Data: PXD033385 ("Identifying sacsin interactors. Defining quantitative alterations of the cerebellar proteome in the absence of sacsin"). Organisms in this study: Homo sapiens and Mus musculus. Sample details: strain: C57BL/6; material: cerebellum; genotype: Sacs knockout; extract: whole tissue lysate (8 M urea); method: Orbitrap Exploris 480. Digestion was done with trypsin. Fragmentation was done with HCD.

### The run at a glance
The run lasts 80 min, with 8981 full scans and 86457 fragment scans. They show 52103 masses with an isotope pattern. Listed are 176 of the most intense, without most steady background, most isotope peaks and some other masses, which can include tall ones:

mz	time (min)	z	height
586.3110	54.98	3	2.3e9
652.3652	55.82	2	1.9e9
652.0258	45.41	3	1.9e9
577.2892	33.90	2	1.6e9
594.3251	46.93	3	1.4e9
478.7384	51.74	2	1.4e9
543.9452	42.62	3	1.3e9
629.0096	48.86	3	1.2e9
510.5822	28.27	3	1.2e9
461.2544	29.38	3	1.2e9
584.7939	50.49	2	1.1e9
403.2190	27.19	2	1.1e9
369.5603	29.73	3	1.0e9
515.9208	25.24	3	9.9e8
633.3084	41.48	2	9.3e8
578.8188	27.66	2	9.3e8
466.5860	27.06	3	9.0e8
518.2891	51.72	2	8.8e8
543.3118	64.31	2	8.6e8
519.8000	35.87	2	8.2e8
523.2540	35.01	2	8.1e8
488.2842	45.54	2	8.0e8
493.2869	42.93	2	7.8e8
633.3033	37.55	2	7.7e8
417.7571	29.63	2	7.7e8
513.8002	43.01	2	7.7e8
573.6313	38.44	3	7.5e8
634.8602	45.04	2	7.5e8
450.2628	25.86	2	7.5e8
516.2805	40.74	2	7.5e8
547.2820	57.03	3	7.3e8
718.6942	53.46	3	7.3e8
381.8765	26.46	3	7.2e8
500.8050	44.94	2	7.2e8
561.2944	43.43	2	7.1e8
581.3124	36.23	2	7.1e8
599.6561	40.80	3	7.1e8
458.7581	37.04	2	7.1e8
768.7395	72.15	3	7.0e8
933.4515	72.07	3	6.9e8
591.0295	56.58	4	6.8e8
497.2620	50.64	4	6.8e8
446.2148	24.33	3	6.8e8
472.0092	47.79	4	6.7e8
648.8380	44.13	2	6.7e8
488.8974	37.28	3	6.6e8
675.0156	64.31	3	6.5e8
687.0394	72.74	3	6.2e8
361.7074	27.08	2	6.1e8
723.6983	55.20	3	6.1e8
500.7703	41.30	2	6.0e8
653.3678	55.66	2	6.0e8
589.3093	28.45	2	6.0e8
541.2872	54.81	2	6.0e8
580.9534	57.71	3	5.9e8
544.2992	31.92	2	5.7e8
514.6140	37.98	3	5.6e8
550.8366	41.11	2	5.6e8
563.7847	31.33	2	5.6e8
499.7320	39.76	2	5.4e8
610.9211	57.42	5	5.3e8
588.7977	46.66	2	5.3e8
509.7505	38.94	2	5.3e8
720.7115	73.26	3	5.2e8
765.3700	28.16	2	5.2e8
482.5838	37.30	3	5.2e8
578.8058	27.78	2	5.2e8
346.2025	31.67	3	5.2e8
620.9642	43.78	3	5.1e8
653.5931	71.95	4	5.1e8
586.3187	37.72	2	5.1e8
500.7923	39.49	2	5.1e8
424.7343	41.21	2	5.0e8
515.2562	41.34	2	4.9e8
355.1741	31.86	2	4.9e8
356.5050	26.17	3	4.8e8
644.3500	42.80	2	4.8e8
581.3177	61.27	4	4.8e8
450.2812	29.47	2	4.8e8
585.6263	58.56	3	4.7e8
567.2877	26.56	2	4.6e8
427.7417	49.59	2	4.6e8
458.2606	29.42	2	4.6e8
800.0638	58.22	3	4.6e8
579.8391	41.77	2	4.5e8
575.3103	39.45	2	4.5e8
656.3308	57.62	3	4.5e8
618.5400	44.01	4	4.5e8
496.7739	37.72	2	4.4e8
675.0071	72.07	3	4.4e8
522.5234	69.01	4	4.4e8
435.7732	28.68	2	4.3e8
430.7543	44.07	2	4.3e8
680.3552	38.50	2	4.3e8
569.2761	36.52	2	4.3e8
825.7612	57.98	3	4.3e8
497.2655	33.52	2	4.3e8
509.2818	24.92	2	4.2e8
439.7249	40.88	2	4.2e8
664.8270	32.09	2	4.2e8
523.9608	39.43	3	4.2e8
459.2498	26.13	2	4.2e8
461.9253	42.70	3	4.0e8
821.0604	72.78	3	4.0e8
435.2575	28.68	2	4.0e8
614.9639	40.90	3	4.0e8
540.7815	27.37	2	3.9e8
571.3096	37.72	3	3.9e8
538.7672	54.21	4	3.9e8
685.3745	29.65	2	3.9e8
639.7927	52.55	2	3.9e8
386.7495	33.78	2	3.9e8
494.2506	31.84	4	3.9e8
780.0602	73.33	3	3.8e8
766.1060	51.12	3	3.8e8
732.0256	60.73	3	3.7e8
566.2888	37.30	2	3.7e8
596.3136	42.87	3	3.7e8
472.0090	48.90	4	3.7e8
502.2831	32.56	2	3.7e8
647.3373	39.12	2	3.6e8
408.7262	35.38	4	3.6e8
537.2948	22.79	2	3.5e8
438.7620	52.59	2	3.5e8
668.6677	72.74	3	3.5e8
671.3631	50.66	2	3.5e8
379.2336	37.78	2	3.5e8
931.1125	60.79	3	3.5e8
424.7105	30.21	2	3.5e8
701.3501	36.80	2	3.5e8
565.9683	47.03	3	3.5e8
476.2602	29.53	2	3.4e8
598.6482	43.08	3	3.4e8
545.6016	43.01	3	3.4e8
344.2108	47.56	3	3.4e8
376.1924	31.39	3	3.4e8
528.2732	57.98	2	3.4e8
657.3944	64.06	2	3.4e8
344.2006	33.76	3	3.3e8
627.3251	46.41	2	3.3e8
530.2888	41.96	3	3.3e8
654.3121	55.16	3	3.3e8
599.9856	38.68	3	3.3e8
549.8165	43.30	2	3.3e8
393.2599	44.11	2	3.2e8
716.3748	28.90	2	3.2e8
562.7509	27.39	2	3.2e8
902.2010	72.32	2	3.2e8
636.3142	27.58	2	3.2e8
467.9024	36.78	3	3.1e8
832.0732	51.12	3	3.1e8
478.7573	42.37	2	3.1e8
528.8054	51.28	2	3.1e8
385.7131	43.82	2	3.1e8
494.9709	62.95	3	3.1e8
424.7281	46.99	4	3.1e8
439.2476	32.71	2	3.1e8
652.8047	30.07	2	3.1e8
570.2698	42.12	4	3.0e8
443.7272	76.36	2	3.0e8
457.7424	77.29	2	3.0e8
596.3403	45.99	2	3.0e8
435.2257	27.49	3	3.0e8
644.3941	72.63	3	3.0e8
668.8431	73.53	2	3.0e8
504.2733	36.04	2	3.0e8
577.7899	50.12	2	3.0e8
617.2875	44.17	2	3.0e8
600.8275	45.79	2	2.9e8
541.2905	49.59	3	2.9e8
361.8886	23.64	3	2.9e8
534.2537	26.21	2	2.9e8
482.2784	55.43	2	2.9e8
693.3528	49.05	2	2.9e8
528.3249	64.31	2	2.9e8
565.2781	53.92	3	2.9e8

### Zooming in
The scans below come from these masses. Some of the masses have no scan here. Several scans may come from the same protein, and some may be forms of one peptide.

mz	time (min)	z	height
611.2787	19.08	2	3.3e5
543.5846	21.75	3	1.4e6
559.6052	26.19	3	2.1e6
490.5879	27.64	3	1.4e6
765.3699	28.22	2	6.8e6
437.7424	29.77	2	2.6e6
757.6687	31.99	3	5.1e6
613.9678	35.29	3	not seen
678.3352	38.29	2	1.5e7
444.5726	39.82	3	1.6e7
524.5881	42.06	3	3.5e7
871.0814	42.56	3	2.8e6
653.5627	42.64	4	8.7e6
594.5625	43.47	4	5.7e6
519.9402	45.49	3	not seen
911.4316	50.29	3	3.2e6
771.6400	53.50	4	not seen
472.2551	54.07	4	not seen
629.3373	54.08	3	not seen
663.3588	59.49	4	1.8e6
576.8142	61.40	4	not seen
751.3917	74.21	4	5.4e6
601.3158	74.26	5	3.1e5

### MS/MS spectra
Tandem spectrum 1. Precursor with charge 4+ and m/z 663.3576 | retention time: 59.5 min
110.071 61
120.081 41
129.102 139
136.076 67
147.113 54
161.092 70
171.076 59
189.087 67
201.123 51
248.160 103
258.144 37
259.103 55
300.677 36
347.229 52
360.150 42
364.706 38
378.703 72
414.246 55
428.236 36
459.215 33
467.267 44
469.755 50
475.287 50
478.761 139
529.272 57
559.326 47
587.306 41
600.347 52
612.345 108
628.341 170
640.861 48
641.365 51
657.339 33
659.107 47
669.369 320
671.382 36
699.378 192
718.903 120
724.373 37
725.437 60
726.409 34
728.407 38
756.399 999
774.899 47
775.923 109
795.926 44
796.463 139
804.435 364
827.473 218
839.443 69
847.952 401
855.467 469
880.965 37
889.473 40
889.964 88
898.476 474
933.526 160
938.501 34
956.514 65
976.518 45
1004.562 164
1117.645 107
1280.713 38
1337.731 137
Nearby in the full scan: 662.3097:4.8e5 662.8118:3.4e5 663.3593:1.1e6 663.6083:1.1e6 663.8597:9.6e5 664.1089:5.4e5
Best match: DGRISVAGVTSGNVGYLAHAIHQVTK
Certainty: near certain, 99%
Protein: Aspartate aminotransferase, mitochondrial (Got2, P05202)
Assignments:
* 147.113 = y1
* 248.160 = y2
* 347.229 = y3
* 475.287 = y4
* 612.345 = y5
* 796.463 = y7
* 933.526 = y8
* 467.267 = y8^2
* 1004.562 = y9
* 1117.645 = y10
* 559.326 = y10^2
* 1280.713 = y11
* 640.861 = y11^2
* 1337.731 = y12
* 669.369 = y12^2
* 718.903 = y13^2
* 775.923 = y14^2
* 804.435 = y15^2
* 847.952 = y16^2
* 898.476 = y17^2
* 976.518 = y19^2
* 529.272 = b5
* 628.341 = b6
* 699.378 = b7
* 756.399 = b8
* 378.703 = b8^2
* 855.467 = b9
* 428.236 = b9^2
* 956.514 = b10
* 478.761 = b10^2
* 657.339 = b14^2
* 129.102 = y1-H2O
* 795.926 = y15-NH3^2
* 839.443 = y16-NH3^2
* 889.473 = y17-H2O^2
* 889.964 = y17-NH3^2
* 938.501 = b10-H2O
* 469.755 = b10-H2O^2
* 600.347 = a6
* 671.382 = a7
* 728.407 = a8
* 827.473 = a9
* 161.092 = int TS-CO
* 171.076 = int TS-H2O
* 189.087 = int TS
* 201.123 = int IS
* 258.144 = int SVA
* 259.103 = int SGN
* 360.150 = int TSGN
* 414.246 = int GRIS
* 110.071 = imm(H)
* 136.076 = imm(Y)
* 641.365 = y11^2 iso1

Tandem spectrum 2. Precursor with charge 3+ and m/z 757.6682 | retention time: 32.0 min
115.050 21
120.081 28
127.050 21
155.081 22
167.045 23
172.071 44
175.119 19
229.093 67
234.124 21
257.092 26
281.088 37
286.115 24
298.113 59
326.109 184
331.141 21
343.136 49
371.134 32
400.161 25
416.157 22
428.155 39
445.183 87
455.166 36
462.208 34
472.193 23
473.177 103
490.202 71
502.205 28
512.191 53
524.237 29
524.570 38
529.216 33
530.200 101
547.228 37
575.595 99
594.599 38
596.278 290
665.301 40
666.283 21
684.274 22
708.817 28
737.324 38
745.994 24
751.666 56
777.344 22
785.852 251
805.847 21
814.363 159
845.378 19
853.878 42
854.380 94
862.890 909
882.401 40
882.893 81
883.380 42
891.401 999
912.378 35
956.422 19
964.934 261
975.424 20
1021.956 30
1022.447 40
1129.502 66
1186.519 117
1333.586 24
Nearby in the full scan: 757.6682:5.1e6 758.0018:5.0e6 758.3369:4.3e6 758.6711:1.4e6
Best match: GGGGNFGPGPGSNFRGGSDGYGSGR
Certainty: near certain, 99%
Protein: Heterogeneous nuclear ribonucleoproteins A2/B1 (Hnrnpa2b1, O88569)
Assignments:
* 175.119 = y1
* 596.278 = y6
* 912.378 = y10
* 665.301 = y13^2
* 785.852 = y16^2
* 814.363 = y17^2
* 862.890 = y18^2
* 891.401 = y19^2
* 964.934 = y20^2
* 1021.956 = y21^2
* 115.050 = b2
* 172.071 = b3
* 229.093 = b4
* 343.136 = b5
* 490.202 = b6
* 547.228 = b7
* 708.817 = b16^2
* 777.344 = y16-NH3^2
* 805.847 = y17-NH3^2
* 853.878 = y18-H2O^2
* 854.380 = y18-NH3^2
* 882.401 = y19-H2O^2
* 882.893 = y19-NH3^2
* 956.422 = y20-NH3^2
* 326.109 = b5-NH3
* 472.193 = b6-H2O
* 473.177 = b6-NH3
* 529.216 = b7-H2O
* 530.200 = b7-NH3
* 684.274 = b9-NH3
* 462.208 = a6
* 751.666 = parent-H2O^3
* 155.081 = int GP
* 286.115 = int GGGN
* 120.081 = imm(F)

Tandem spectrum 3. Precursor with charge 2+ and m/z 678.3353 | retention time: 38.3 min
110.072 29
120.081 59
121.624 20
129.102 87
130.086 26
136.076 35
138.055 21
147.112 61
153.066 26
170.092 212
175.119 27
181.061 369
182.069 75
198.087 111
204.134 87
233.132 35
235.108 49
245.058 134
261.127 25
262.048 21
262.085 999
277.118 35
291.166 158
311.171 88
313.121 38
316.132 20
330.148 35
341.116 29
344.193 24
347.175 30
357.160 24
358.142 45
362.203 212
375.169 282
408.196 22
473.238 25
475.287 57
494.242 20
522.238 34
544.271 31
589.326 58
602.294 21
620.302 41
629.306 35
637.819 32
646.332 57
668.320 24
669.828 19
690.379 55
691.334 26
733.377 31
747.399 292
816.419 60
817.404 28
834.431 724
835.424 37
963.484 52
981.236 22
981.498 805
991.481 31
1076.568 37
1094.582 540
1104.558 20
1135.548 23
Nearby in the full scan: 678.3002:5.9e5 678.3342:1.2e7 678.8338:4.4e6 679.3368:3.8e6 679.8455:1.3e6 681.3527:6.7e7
Best match: NM(ox)LFSGTNIASGK
Certainty: near certain, 99%
Protein: Sarcoplasmic/endoplasmic reticulum calcium ATPase 3 (Atp2a3, Q64518)
Assignments:
* 147.112 = y1
* 204.134 = y2
* 291.166 = y3
* 362.203 = y4
* 475.287 = y5
* 589.326 = y6
* 690.379 = y7
* 747.399 = y8
* 834.431 = y9
* 981.498 = y10
* 1094.582 = y11
* 262.085 = b2
* 375.169 = b3
* 522.238 = b4
* 129.102 = y1-H2O
* 130.086 = y1-NH3
* 344.193 = y4-H2O
* 816.419 = y9-H2O
* 817.404 = y9-NH3
* 963.484 = y10-H2O
* 1076.568 = y11-H2O
* 198.087 = b2-CH4SO
* 245.058 = b2-NH3
* 311.171 = b3-CH4SO
* 357.160 = b3-H2O
* 358.142 = b3-NH3
* 602.294 = b6-CH4SO
* 347.175 = a3
* 494.242 = a4
* 646.332 = parent-CH4SO^2
* 233.132 = int M(ox)L-CO
* 235.108 = int FS
* 261.127 = int M(ox)L
* 408.196 = int M(ox)LF
* 120.081 = imm(F)

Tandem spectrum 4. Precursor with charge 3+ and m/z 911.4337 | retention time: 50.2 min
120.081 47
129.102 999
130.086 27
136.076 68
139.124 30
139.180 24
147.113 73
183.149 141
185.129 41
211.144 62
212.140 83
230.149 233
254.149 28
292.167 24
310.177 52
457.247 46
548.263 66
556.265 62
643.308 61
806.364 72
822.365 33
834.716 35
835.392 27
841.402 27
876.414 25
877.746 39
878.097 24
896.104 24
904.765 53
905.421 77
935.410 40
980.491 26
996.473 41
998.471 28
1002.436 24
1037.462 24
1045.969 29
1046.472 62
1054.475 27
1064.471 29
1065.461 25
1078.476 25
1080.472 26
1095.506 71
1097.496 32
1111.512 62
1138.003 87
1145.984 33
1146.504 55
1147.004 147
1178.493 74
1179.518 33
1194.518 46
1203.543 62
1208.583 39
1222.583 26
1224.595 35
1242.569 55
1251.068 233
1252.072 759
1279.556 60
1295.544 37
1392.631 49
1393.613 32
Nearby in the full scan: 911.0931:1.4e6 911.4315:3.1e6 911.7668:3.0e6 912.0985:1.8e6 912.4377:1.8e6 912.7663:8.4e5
Best match: TKPIW(ox)TRNPDDITNEEYGEFYK
Certainty: very likely, 85%
Other candidates: anything else (long shot, 15%)
Protein: Heat shock protein HSP 90-alpha (Hsp90aa1, P07901)
Assignments:
* 147.113 = y1
* 310.177 = y2
* 457.247 = y3
* 643.308 = y5
* 806.364 = y6
* 935.410 = y7
* 1064.471 = y8
* 1178.493 = y9
* 1279.556 = y10
* 1392.631 = y11
* 1045.969 = y17^2
* 1147.004 = y18^2
* 1203.543 = y19^2
* 1252.072 = y20^2
* 877.746 = y21^3
* 230.149 = b2
* 129.102 = y1-H2O
* 130.086 = y1-NH3
* 292.167 = y2-H2O
* 1037.462 = y17-NH3^2
* 1138.003 = y18-H2O^2
* 212.140 = b2-H2O
* 1208.583 = b10-NH3
* 905.421 = parent-H2O^3
* 183.149 = int PI-CO
* 211.144 = int PI
* 120.081 = imm(F)
* 136.076 = imm(Y)
* 1046.472 = y17^2 iso1

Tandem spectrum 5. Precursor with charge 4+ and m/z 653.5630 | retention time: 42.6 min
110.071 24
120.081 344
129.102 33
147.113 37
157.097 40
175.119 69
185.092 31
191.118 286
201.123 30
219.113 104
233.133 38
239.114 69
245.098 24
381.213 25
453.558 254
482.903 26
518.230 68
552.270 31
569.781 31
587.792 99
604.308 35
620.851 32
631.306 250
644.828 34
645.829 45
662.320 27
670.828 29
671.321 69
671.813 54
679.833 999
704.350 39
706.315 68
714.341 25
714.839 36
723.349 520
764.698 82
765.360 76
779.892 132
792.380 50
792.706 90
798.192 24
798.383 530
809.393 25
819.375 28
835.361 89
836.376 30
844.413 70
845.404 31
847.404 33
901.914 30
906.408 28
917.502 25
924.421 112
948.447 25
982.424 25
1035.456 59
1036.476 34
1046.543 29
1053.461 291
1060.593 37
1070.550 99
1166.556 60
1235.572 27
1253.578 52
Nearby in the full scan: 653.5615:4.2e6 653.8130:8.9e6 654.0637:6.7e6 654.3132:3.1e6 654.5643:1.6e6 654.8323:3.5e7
Best match: AFTGREFDELSPSAQRDAC(cam)LNAR
Certainty: near certain, 99%
Protein: Sarcoplasmic/endoplasmic reticulum calcium ATPase 2 (Atp2a2, O55143)
Assignments:
* 175.119 = y1
* 704.350 = y6
* 819.375 = y7
* 552.270 = y9^2
* 587.792 = y10^2
* 631.306 = y11^2
* 679.833 = y12^2
* 453.558 = y12^3
* 723.349 = y13^2
* 779.892 = y14^2
* 844.413 = y15^2
* 764.698 = y20^3
* 798.383 = y21^3
* 847.404 = y22^3
* 219.113 = b2
* 662.320 = b6
* 809.393 = b7
* 924.421 = b8
* 1053.461 = b9
* 1166.556 = b10
* 1253.578 = b11
* 670.828 = y12-H2O^2
* 671.321 = y12-NH3^2
* 714.341 = y13-H2O^2
* 714.839 = y13-NH3^2
* 906.408 = b8-H2O
* 1035.456 = b9-H2O
* 518.230 = b9-H2O^2
* 1235.572 = b11-H2O
* 191.118 = a2
* 157.097 = int SP-CO
* 185.092 = int SP
* 201.123 = int LS
* 120.081 = imm(F)

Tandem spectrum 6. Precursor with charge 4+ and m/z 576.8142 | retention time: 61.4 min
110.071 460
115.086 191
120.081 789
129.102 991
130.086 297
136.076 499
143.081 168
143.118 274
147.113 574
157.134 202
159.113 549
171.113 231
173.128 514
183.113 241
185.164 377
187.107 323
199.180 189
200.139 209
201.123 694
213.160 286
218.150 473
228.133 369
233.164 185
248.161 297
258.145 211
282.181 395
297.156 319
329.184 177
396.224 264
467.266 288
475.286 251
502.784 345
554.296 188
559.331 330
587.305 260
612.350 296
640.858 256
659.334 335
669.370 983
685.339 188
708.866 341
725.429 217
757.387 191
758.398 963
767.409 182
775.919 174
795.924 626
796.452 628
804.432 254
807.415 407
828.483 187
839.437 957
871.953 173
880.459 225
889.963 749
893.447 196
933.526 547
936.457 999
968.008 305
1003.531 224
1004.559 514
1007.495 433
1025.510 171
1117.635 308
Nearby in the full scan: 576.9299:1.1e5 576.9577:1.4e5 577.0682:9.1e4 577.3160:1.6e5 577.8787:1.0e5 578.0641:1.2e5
Against scan 1, this peptide measures about 346.17 Da lighter. Shared peaks include that scan's y8^2, y9, y10, y10^2, y11^2, y12^2, y14^2 and y15^2.
Best match: ISVAGVT(-h2o)SGNVGYLAHAIHQVTK
Certainty: toss-up, 55%
Other candidates: ISVAGVTS(-h2o)GNVGYLAHAIHQVTK (long shot, 30%); anything else (long shot, 15%)
The site of the modification is ambiguous.
Protein: Aspartate aminotransferase, mitochondrial (Got2, P05202)
Assignments (top candidate):
* 147.113 = y1
* 248.161 = y2
* 475.286 = y4
* 612.350 = y5
* 725.429 = y6
* 933.526 = y8
* 467.266 = y8^2
* 1004.559 = y9
* 502.784 = y9^2
* 1117.635 = y10
* 559.331 = y10^2
* 640.858 = y11^2
* 669.370 = y12^2
* 775.919 = y14^2
* 804.432 = y15^2
* 201.123 = b2
* 129.102 = y1-H2O
* 130.086 = y1-NH3
* 767.409 = y14-NH3^2
* 795.924 = y15-NH3^2
* 839.437 = y16-NH3^2
* 880.459 = y17-H2O^2
* 183.113 = b2-H2O
* 282.181 = b3-H2O
* 173.128 = a2
* 143.118 = int VA-CO
* 159.113 = int SV-CO
* 171.113 = int VA
* 187.107 = int SV
* 200.139 = int QV-CO
* 228.133 = int QV
* 258.145 = int SVA
* 329.184 = int QVT
* 110.071 = imm(H)
* 136.076 = imm(Y)

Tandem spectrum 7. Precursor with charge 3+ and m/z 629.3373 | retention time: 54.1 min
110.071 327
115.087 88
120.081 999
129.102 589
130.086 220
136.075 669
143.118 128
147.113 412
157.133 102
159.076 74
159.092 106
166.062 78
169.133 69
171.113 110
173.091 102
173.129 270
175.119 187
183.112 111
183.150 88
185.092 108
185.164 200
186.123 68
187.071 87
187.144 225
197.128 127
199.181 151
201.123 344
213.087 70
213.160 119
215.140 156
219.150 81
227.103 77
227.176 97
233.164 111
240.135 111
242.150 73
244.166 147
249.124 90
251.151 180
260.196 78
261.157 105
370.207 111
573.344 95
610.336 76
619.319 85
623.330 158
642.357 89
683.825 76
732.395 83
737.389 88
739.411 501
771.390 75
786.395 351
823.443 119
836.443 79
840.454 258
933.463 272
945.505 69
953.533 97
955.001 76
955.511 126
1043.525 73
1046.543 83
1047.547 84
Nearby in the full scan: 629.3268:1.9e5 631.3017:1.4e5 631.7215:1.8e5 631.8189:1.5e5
Best match: IHVC(cam)LYFITPTGHSLK
Certainty: near certain, 99%
Protein: Septin-8 (Septin8, Q8CHH9) (or a close relative)
Assignments:
* 147.113 = y1
* 260.196 = y2
* 642.357 = y6
* 739.411 = y7
* 370.207 = y7^2
* 840.454 = y8
* 953.533 = y9
* 251.151 = b2
* 623.330 = b5
* 786.395 = b6
* 933.463 = b7
* 1046.543 = b8
* 129.102 = y1-H2O
* 130.086 = y1-NH3
* 159.076 = int TG
* 173.129 = int SL-CO
* 183.112 = int SL-H2O
* 187.144 = int IT-CO
* 197.128 = int IT-H2O
* 201.123 = int SL
* 215.140 = int IT
* 233.164 = int FI-CO
* 261.157 = int FI
* 110.071 = imm(H)
* 120.081 = imm(F)
* 136.075 = imm(Y)
* 1047.547 = b8 iso1

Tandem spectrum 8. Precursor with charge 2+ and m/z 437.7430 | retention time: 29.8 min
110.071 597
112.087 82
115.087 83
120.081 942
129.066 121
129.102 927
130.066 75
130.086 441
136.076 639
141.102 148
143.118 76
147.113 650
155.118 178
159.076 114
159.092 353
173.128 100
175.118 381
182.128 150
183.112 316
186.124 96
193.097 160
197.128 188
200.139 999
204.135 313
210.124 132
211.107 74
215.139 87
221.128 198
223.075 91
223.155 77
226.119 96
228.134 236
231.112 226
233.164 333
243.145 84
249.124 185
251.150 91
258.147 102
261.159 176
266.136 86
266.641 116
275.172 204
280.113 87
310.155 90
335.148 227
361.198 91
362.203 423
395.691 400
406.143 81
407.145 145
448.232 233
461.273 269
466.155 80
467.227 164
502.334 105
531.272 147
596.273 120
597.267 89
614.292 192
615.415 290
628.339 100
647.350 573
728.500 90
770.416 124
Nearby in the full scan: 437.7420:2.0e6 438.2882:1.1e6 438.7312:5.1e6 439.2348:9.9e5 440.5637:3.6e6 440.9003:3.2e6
Best match: NLWVSQK
Certainty: very likely, 90%
Protein: Neurofascin (Nfasc, A0A087WPX3)
Assignments:
* 147.113 = y1
* 275.172 = y2
* 362.203 = y3
* 461.273 = y4
* 647.350 = y5
* 228.134 = b2
* 129.102 = y1-H2O
* 130.086 = y1-NH3
* 258.147 = y2-NH3
* 210.124 = b2-H2O
* 211.107 = b2-NH3
* 200.139 = a2
* 159.092 = imm(W)

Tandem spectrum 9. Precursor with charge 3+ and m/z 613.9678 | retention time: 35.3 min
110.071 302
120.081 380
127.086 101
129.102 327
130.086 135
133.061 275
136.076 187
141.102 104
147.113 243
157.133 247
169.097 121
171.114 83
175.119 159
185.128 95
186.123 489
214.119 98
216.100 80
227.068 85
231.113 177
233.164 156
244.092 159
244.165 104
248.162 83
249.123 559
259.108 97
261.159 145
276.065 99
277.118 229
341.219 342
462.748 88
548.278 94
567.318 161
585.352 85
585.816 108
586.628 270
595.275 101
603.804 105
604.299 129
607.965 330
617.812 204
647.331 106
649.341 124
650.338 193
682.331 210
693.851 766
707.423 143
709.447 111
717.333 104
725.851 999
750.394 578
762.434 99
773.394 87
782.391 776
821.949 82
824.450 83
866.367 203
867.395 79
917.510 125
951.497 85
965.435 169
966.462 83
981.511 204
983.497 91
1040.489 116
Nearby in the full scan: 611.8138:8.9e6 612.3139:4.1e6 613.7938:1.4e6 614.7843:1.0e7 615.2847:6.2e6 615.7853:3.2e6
Best match: EFLSELQRKEEEM(ox)R
Certainty: very likely, 90%
Protein: Septin-8 (Septin8, Q8CHH9)
Assignments:
* 175.119 = y1
* 617.812 = y9^2
* 682.331 = y10^2
* 725.851 = y11^2
* 782.391 = y12^2
* 277.118 = b2
* 585.816 = y9-CH4SO^2
* 650.338 = y10-CH4SO^2
* 693.851 = y11-CH4SO^2
* 717.333 = y11-NH3^2
* 750.394 = y12-CH4SO^2
* 773.394 = y12-H2O^2
* 259.108 = b2-H2O
* 249.123 = a2
* 607.965 = parent-H2O^3
* 120.081 = imm(F)

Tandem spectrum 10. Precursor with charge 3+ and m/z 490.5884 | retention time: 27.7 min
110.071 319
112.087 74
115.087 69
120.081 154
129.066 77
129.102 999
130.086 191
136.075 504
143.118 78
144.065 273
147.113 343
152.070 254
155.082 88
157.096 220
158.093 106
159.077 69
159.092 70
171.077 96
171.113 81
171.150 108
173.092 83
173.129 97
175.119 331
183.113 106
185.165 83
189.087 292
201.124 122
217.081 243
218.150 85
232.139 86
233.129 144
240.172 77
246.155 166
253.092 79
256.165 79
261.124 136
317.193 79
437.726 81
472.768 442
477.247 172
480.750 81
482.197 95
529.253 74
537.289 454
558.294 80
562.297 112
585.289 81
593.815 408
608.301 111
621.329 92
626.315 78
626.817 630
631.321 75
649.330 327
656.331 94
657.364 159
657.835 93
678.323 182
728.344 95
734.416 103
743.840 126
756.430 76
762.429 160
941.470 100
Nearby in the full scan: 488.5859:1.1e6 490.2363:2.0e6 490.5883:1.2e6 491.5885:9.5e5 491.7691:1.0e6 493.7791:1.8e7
Best match: LDYGQHVVAGTPGR
Certainty: very likely, 90%
Protein: Eukaryotic initiation factor 4A-III (Eif4a3, Q91VC3)
Assignments:
* 175.119 = y1
* 232.139 = y2
* 558.294 = y6
* 657.364 = y7
* 756.430 = y8
* 621.329 = y12^2
* 158.093 = y1-NH3
* 201.124 = a2
* 110.071 = imm(H)
* 112.087 = imm(R-NH3)
* 136.075 = imm(Y)

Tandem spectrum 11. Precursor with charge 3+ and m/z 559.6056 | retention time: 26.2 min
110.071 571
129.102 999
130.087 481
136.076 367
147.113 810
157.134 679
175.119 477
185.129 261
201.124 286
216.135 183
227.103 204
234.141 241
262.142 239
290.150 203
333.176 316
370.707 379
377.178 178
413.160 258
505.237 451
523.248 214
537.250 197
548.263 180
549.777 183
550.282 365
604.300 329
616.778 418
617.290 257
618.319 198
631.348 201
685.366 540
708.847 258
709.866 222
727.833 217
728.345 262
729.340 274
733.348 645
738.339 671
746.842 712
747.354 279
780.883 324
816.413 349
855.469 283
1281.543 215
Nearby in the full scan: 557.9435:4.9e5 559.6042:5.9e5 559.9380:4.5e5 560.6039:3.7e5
Best match: ALSRQEMQEVQSS(fo)R
Certainty: likely, 65%
Other candidates: ALSRQEMQEVQS(fo)SR (long shot, 25%)
The site of the modification is ambiguous.
Protein: Heterogeneous nuclear ribonucleoproteins A2/B1 (Hnrnpa2b1, O88569)
Assignments (top candidate):
* 175.119 = y1
* 290.150 = y2
* 377.178 = y3
* 505.237 = y4
* 604.300 = y5
* 733.348 = y6
* 746.842 = y12^2
* 185.129 = b2
* 685.366 = b6
* 816.413 = b7
* 537.250 = b9^2
* 738.339 = y12-NH3^2
* 157.134 = a2

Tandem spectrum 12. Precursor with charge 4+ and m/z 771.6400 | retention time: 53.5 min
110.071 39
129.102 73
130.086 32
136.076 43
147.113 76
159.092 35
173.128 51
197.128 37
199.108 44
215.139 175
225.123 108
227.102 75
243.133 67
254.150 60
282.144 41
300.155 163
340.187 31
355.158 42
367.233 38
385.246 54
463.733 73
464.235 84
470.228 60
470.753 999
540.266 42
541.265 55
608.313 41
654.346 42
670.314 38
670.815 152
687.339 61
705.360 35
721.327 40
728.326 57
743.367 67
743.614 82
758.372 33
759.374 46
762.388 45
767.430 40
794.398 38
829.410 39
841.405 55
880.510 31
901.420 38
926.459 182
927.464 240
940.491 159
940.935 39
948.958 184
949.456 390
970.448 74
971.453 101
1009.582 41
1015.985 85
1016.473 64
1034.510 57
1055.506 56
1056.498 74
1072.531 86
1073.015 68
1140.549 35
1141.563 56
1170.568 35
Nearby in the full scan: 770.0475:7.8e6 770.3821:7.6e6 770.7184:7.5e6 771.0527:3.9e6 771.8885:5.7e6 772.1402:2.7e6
Best match: IPEQSVLLLHAC(triox)AHNPTGVDPRPEQWK
Certainty: long shot, 35%
Other candidates: anything else (likely, 65%)
Protein: Aspartate aminotransferase, mitochondrial (Got2, P05202), if the peptide is right
Assignments:
* 147.113 = y1
* 687.339 = y5
* 940.491 = y7
* 470.753 = y7^2
* 705.360 = y12^2
* 762.388 = y13^2
* 743.367 = y26^4
* 340.187 = b3
* 654.346 = b6
* 767.430 = b7
* 880.510 = b8
* 1072.531 = b20^2
* 129.102 = y1-H2O
* 130.086 = y1-NH3
* 670.314 = y5-NH3
* 829.410 = b15-NH3^2
* 470.228 = int PTGVD
* 608.313 = int PRPEQ
* 794.398 = int PRPEQW
* 110.071 = imm(H)
* 159.092 = imm(W)
* 743.614 = y26^4 iso1

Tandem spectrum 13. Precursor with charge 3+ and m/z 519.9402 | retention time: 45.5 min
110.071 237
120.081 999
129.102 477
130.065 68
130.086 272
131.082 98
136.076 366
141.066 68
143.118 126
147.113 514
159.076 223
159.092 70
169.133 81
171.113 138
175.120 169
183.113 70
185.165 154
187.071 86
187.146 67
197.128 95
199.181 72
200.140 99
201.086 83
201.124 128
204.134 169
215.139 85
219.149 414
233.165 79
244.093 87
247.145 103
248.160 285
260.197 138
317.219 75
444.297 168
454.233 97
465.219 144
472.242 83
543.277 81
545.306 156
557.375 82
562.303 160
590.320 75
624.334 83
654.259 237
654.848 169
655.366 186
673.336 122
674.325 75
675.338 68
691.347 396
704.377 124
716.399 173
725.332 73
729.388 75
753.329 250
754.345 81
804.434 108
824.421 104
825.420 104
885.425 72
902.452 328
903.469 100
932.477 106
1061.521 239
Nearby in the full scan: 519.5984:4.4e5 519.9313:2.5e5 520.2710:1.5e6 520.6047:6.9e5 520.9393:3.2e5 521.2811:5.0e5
Best match: ASAELALGENNEVLK
Certainty: near certain, 99%
Protein: Aspartate aminotransferase, mitochondrial (Got2, P05202)
Assignments:
* 147.113 = y1
* 260.197 = y2
* 716.399 = y6
* 902.452 = y8
* 159.076 = b2
* 472.242 = b5
* 543.277 = b6
* 129.102 = y1-H2O
* 130.086 = y1-NH3
* 885.425 = y8-NH3
* 141.066 = b2-H2O
* 454.233 = b5-H2O
* 824.421 = b9-H2O
* 131.082 = a2
* 825.420 = b9-H2O iso1

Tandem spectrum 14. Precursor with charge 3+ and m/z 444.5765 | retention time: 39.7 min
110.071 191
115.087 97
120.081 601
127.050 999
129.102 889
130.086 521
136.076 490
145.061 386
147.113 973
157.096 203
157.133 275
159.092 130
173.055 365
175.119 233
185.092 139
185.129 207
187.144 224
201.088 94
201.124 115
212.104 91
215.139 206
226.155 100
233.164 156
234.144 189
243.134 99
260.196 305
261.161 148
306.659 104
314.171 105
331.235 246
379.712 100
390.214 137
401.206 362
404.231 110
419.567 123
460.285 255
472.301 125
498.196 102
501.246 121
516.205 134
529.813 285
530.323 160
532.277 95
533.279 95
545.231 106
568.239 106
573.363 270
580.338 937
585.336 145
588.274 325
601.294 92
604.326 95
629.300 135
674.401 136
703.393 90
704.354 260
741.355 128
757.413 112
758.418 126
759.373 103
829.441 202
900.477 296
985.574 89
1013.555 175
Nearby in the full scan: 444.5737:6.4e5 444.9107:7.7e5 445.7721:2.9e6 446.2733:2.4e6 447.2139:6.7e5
Best match: GDTDRLTLEALK
Certainty: near certain, 99%
Protein: Arpin (Arpin, Q9D0A3)
Assignments:
* 147.113 = y1
* 260.196 = y2
* 331.235 = y3
* 573.363 = y5
* 674.401 = y6
* 472.301 = y8^2
* 529.813 = y9^2
* 580.338 = y10^2
* 173.055 = b2
* 545.231 = b5
* 759.373 = b7
* 501.246 = b9^2
* 129.102 = y1-H2O
* 130.086 = y1-NH3
* 741.355 = b7-H2O
* 145.061 = a2
* 314.171 = int LEA

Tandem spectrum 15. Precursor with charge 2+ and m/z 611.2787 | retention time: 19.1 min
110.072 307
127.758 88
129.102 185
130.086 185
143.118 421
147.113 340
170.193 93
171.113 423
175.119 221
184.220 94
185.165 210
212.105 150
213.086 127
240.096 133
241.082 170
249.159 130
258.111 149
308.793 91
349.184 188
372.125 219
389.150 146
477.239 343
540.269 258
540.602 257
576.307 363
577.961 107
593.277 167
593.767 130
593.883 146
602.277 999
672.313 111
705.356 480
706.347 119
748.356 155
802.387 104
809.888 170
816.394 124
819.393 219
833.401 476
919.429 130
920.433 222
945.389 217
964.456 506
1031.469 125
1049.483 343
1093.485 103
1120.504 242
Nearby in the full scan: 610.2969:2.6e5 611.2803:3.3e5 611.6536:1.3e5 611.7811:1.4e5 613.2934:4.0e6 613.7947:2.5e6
Best match: QEMQEVQSSR
Certainty: near certain, 99%
Protein: Heterogeneous nuclear ribonucleoproteins A2/B1 (Hnrnpa2b1, O88569)
Assignments:
* 175.119 = y1
* 349.184 = y3
* 477.239 = y4
* 576.307 = y5
* 705.356 = y6
* 833.401 = y7
* 964.456 = y8
* 1093.485 = y9
* 258.111 = b2
* 389.150 = b3
* 816.394 = y7-NH3
* 240.096 = b2-H2O
* 241.082 = b2-NH3
* 372.125 = b3-NH3
* 602.277 = parent-H2O^2

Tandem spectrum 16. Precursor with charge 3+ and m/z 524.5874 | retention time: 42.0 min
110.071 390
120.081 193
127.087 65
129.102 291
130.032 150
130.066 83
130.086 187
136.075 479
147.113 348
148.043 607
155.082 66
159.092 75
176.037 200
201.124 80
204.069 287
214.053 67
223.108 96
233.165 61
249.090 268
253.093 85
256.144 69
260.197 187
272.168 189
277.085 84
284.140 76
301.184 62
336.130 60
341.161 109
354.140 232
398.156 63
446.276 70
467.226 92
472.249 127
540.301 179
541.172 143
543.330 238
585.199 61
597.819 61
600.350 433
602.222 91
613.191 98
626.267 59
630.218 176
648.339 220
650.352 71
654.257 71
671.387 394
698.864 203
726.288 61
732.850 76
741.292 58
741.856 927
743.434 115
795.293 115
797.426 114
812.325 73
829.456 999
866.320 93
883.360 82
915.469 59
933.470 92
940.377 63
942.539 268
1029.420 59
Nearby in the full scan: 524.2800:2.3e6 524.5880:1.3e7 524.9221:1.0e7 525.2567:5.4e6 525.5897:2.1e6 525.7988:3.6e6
Best match: no peptide assigned

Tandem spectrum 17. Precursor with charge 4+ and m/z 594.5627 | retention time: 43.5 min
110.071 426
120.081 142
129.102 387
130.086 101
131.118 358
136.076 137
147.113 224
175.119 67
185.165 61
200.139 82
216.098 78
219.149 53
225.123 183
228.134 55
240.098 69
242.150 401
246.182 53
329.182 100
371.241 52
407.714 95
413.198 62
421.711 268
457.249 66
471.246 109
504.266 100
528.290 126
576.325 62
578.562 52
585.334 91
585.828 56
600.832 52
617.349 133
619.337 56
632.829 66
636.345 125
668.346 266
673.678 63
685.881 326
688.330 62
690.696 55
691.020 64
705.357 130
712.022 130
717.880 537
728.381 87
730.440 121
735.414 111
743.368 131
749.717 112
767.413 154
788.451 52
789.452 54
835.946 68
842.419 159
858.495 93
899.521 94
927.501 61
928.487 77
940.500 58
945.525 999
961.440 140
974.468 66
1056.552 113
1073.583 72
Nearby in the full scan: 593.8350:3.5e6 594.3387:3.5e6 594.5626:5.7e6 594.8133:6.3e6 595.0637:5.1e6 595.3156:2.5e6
Best match: KLDYGQHVVAGTPGRVFDM(ox)IR
Certainty: near certain, 99%
Protein: Eukaryotic initiation factor 4A-III (Eif4a3, Q91VC3)
Assignments:
* 175.119 = y1
* 632.829 = y11^2
* 668.346 = y12^2
* 717.880 = y13^2
* 767.413 = y14^2
* 835.946 = y15^2
* 928.487 = y17^2
* 673.678 = y18^3
* 712.022 = y19^3
* 749.717 = y20^3
* 705.357 = b6
* 842.419 = b7
* 421.711 = b7^2
* 471.246 = b8^2
* 371.241 = y3-CH4SO
* 945.525 = y8-CH4SO
* 600.832 = y11-CH4SO^2
* 636.345 = y12-CH4SO^2
* 685.881 = y13-CH4SO^2
* 735.414 = y14-CH4SO^2
* 688.330 = b6-NH3
* 413.198 = b7-NH3^2
* 578.562 = parent-CH4SO^4
* 228.134 = int VAG
* 329.182 = int VAGT
* 110.071 = imm(H)
* 120.081 = imm(F)
* 136.076 = imm(Y)

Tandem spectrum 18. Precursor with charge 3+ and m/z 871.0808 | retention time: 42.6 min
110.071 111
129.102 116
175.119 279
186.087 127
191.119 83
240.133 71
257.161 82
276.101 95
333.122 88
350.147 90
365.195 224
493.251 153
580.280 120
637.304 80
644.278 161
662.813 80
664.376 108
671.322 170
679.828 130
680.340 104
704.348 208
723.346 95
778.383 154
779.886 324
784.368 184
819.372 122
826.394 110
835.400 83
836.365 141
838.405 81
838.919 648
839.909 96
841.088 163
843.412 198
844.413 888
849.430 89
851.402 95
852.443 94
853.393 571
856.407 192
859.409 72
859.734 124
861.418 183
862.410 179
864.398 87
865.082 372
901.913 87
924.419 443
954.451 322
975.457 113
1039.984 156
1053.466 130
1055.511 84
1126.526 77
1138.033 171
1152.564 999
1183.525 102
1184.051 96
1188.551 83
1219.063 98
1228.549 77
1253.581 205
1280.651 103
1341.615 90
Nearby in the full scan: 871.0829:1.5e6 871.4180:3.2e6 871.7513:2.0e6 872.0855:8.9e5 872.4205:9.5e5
The same neutral mass as scan 5, in a different charge state and at about the same time. Shared peaks include that scan's b11, y1, y6, y7, y12^2, y13^2, y14^2 and y15^2.
Best match: AFTGREFDELSPSAQRDAC(cam)LNAR
Certainty: near certain, 99%
Protein: Sarcoplasmic/endoplasmic reticulum calcium ATPase 2 (Atp2a2, O55143)
Assignments:
* 175.119 = y1
* 704.348 = y6
* 819.372 = y7
* 679.828 = y12^2
* 723.346 = y13^2
* 779.886 = y14^2
* 844.413 = y15^2
* 901.913 = y16^2
* 975.457 = y17^2
* 1039.984 = y18^2
* 924.419 = b8
* 1053.466 = b9
* 1253.581 = b11
* 954.451 = b17^2
* 1126.526 = b20^2
* 1183.525 = b21^2
* 1219.063 = b22^2
* 1341.615 = y12-NH3
* 671.322 = y12-NH3^2
* 835.400 = y15-H2O^2
* 1138.033 = y20-NH3^2
* 1188.551 = y21-NH3^2
* 191.119 = a2
* 865.082 = parent-H2O^3
* 186.087 = int NA

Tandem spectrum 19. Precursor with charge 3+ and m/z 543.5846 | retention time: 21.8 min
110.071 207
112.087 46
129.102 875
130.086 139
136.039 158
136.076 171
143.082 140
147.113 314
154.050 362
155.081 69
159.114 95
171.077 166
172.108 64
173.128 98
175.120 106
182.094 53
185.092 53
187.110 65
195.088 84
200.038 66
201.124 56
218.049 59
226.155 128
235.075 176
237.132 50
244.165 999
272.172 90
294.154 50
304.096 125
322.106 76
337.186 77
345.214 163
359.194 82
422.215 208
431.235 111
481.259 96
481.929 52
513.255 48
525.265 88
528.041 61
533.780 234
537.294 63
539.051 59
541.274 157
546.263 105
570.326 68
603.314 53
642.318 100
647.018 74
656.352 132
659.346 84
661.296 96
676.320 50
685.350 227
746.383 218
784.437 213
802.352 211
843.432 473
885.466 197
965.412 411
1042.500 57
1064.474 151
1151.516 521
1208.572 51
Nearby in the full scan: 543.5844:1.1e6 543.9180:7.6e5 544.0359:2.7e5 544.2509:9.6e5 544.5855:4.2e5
Best match: SM(ox)SVYC(cam)TPTRADPK
Certainty: near certain, 99%
Protein: Sarcoplasmic/endoplasmic reticulum calcium ATPase 3 (Atp2a3, Q64518)
Assignments:
* 147.113 = y1
* 244.165 = y2
* 359.194 = y3
* 784.437 = y7
* 1208.572 = y10
* 235.075 = b2
* 322.106 = b3
* 129.102 = y1-H2O
* 130.086 = y1-NH3
* 226.155 = y2-H2O
* 171.077 = b2-CH4SO
* 304.096 = b3-H2O
* 541.274 = int PTRAD
* 112.087 = imm(R-NH3)
* 136.076 = imm(Y)

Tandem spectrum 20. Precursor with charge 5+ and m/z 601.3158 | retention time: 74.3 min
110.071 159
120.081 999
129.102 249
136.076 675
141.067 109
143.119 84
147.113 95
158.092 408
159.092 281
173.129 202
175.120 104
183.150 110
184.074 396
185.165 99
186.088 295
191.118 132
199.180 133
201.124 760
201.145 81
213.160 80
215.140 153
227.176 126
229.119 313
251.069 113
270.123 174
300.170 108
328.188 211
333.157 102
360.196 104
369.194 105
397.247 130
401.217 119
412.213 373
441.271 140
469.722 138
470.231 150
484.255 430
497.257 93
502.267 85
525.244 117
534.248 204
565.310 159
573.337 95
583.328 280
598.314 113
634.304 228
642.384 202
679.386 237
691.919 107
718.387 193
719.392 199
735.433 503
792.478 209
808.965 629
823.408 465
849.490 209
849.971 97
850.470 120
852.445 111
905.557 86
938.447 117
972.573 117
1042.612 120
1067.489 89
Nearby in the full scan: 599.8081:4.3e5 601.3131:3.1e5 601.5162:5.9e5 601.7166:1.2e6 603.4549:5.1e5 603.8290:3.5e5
Best match: DLVILLYETALLSSGFSLEDPQTHANR
Certainty: very likely, 90%
Protein: Heat shock protein HSP 90-alpha (Hsp90aa1, P07901)
Assignments:
* 175.120 = y1
* 360.196 = y3
* 497.257 = y4
* 598.314 = y5
* 823.408 = y7
* 412.213 = y7^2
* 938.447 = y8
* 469.722 = y8^2
* 1067.489 = y9
* 534.248 = y9^2
* 634.304 = y11^2
* 229.119 = b2
* 328.188 = b3
* 441.271 = b4
* 158.092 = y1-NH3
* 525.244 = y9-H2O^2
* 201.124 = a2
* 185.165 = int LV-CO
* 186.088 = int AN
* 199.180 = int IL-CO
* 213.160 = int LV
* 227.176 = int IL
* 110.071 = imm(H)
* 120.081 = imm(F)
* 136.076 = imm(Y)

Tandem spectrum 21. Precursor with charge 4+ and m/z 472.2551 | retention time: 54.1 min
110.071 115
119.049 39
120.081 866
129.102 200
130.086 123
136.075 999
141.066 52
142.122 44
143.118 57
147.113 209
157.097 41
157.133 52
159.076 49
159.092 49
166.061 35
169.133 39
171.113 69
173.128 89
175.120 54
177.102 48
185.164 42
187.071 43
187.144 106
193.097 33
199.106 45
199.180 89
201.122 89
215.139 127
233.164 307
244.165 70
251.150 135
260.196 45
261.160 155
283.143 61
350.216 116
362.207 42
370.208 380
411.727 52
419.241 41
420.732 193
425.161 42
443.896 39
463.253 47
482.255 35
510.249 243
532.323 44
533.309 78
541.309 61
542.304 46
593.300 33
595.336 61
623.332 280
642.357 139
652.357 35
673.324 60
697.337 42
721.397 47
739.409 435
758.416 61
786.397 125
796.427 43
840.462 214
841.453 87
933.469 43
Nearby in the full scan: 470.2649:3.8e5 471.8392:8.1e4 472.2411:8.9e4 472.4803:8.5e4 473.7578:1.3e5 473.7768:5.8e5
Same neutral mass as scan 7, at another charge and at about the same time. Recurring here: that scan's b6, b7, y1, y2, y6, y7, y7^2 and y8.
Best match: IHVC(cam)LYFITPTGHSLK
Certainty: near certain, 99%
Protein: Septin-8 (Septin8, Q8CHH9) (or a close relative)
Assignments:
* 147.113 = y1
* 260.196 = y2
* 541.309 = y5
* 642.357 = y6
* 739.409 = y7
* 370.208 = y7^2
* 840.462 = y8
* 420.732 = y8^2
* 251.150 = b2
* 350.216 = b3
* 510.249 = b4
* 623.332 = b5
* 786.397 = b6
* 933.469 = b7
* 129.102 = y1-H2O
* 130.086 = y1-NH3
* 721.397 = y7-H2O
* 411.727 = y8-H2O^2
* 482.255 = a4
* 595.336 = a5
* 141.066 = int TG-H2O
* 159.076 = int TG
* 171.113 = int TP-CO
* 173.128 = int SL-CO
* 187.144 = int IT-CO
* 199.106 = int TP
* 201.122 = int SL
* 215.139 = int IT
* 233.164 = int FI-CO
* 261.160 = int FI
* 362.207 = int FIT
* 593.300 = int PTGHSL
* 110.071 = imm(H)
* 120.081 = imm(F)
* 136.075 = imm(Y)

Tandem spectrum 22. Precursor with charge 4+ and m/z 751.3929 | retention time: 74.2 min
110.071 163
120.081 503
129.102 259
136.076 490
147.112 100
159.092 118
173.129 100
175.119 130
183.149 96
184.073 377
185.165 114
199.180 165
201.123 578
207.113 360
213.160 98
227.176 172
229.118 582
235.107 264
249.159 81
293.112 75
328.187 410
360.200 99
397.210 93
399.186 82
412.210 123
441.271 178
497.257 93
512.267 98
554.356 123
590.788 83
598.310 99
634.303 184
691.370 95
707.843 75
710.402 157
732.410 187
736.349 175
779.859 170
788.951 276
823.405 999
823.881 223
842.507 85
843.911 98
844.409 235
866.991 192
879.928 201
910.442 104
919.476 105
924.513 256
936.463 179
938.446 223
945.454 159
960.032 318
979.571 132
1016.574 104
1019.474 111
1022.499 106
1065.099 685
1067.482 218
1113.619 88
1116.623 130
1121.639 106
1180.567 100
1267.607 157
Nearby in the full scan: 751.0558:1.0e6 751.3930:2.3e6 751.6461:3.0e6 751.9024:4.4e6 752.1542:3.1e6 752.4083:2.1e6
The same neutral mass as scan 20, at another charge and at about the same time. Shared peaks include scan 20's y3, y4, y5, y7, y7^2, y8, y9 and y11^2.
Best match: DLVILLYETALLSSGFSLEDPQTHANR
Certainty: near certain, 99%
Protein: Heat shock protein HSP 90-alpha (Hsp90aa1, P07901)
Assignments:
* 175.119 = y1
* 360.200 = y3
* 497.257 = y4
* 598.310 = y5
* 823.405 = y7
* 412.210 = y7^2
* 938.446 = y8
* 1067.482 = y9
* 1180.567 = y10
* 590.788 = y10^2
* 1267.607 = y11
* 634.303 = y11^2
* 707.843 = y12^2
* 736.349 = y13^2
* 779.859 = y14^2
* 879.928 = y16^2
* 936.463 = y17^2
* 1022.499 = y19^2
* 229.118 = b2
* 328.187 = b3
* 441.271 = b4
* 554.356 = b5
* 1113.619 = b10-H2O
* 201.123 = a2
* 185.165 = int LV-CO
* 199.180 = int IL-CO
* 207.113 = int FS-CO
* 213.160 = int LV
* 227.176 = int IL
* 235.107 = int FS
* 293.112 = int YE
* 110.071 = imm(H)
* 120.081 = imm(F)
* 136.076 = imm(Y)

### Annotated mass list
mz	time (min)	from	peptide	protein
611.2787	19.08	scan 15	QEMQEVQSSR	Hnrnpa2b1
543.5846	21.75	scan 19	SM(ox)SVYC(cam)TPTRADPK	Atp2a3
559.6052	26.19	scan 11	ALSRQEMQEVQSS(fo)R (site uncertain)	Hnrnpa2b1
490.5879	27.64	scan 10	LDYGQHVVAGTPGR	Eif4a3
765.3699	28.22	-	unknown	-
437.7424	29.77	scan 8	NLWVSQK	Nfasc
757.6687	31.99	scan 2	GGGGNFGPGPGSNFRGGSDGYGSGR	Hnrnpa2b1
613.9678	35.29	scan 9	EFLSELQRKEEEM(ox)R	Septin8
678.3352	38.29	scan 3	NM(ox)LFSGTNIASGK	Atp2a3
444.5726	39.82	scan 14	GDTDRLTLEALK	Arpin
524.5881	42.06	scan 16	unknown	-
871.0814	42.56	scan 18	AFTGREFDELSPSAQRDAC(cam)LNAR	Atp2a2
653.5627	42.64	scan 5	AFTGREFDELSPSAQRDAC(cam)LNAR	Atp2a2
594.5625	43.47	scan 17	KLDYGQHVVAGTPGRVFDM(ox)IR	Eif4a3
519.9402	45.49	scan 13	ASAELALGENNEVLK	Got2
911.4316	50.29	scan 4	TKPIW(ox)TRNPDDITNEEYGEFYK	Hsp90aa1
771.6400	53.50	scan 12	IPEQSVLLLHAC(triox)AHNPTGVDPRPEQWK (only a guess)	Got2, if the peptide is right
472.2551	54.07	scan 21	IHVC(cam)LYFITPTGHSLK	Septin8 (or a close relative)
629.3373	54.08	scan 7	IHVC(cam)LYFITPTGHSLK	Septin8 (or a close relative)
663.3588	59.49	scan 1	DGRISVAGVTSGNVGYLAHAIHQVTK	Got2
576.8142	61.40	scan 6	ISVAGVT(-h2o)SGNVGYLAHAIHQVTK (site uncertain)	Got2
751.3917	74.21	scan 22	DLVILLYETALLSSGFSLEDPQTHANR	Hsp90aa1
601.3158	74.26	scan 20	DLVILLYETALLSSGFSLEDPQTHANR	Hsp90aa1

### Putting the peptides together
- Scans 1, 6 and 13: 3 peptides of Aspartate aminotransferase, mitochondrial (Got2, P05202). These scans cover residues 108-122 and 405-430 of its 430 residues. Scan 12 may belong here too.
- Scans 2, 11 and 15: 3 peptides of Heterogeneous nuclear ribonucleoproteins A2/B1 (Hnrnpa2b1, O88569). These scans cover residues 187-200 and 214-238 of its 353 residues.
- Scans 3 and 19: 2 peptides of Sarcoplasmic/endoplasmic reticulum calcium ATPase 3 (Atp2a3, Q64518). These scans cover residues 206-218 and 493-506 of its 999 residues.
- Scans 4, 20 and 22: 2 peptides of Heat shock protein HSP 90-alpha (Hsp90aa1, P07901). These scans cover residues 294-315 and 662-688 of its 733 residues.
- Scans 7, 9 and 21: 2 peptides of Septin-8 (Septin8, Q8CHH9). These scans cover residues 150-165 and 332-345 of its 429 residues. 1 of the peptides could also come from a close relative.
- Scans 10 and 17: 2 peptides of Eukaryotic initiation factor 4A-III (Eif4a3, Q91VC3). These scans cover residues 152-172 of its 411 residues.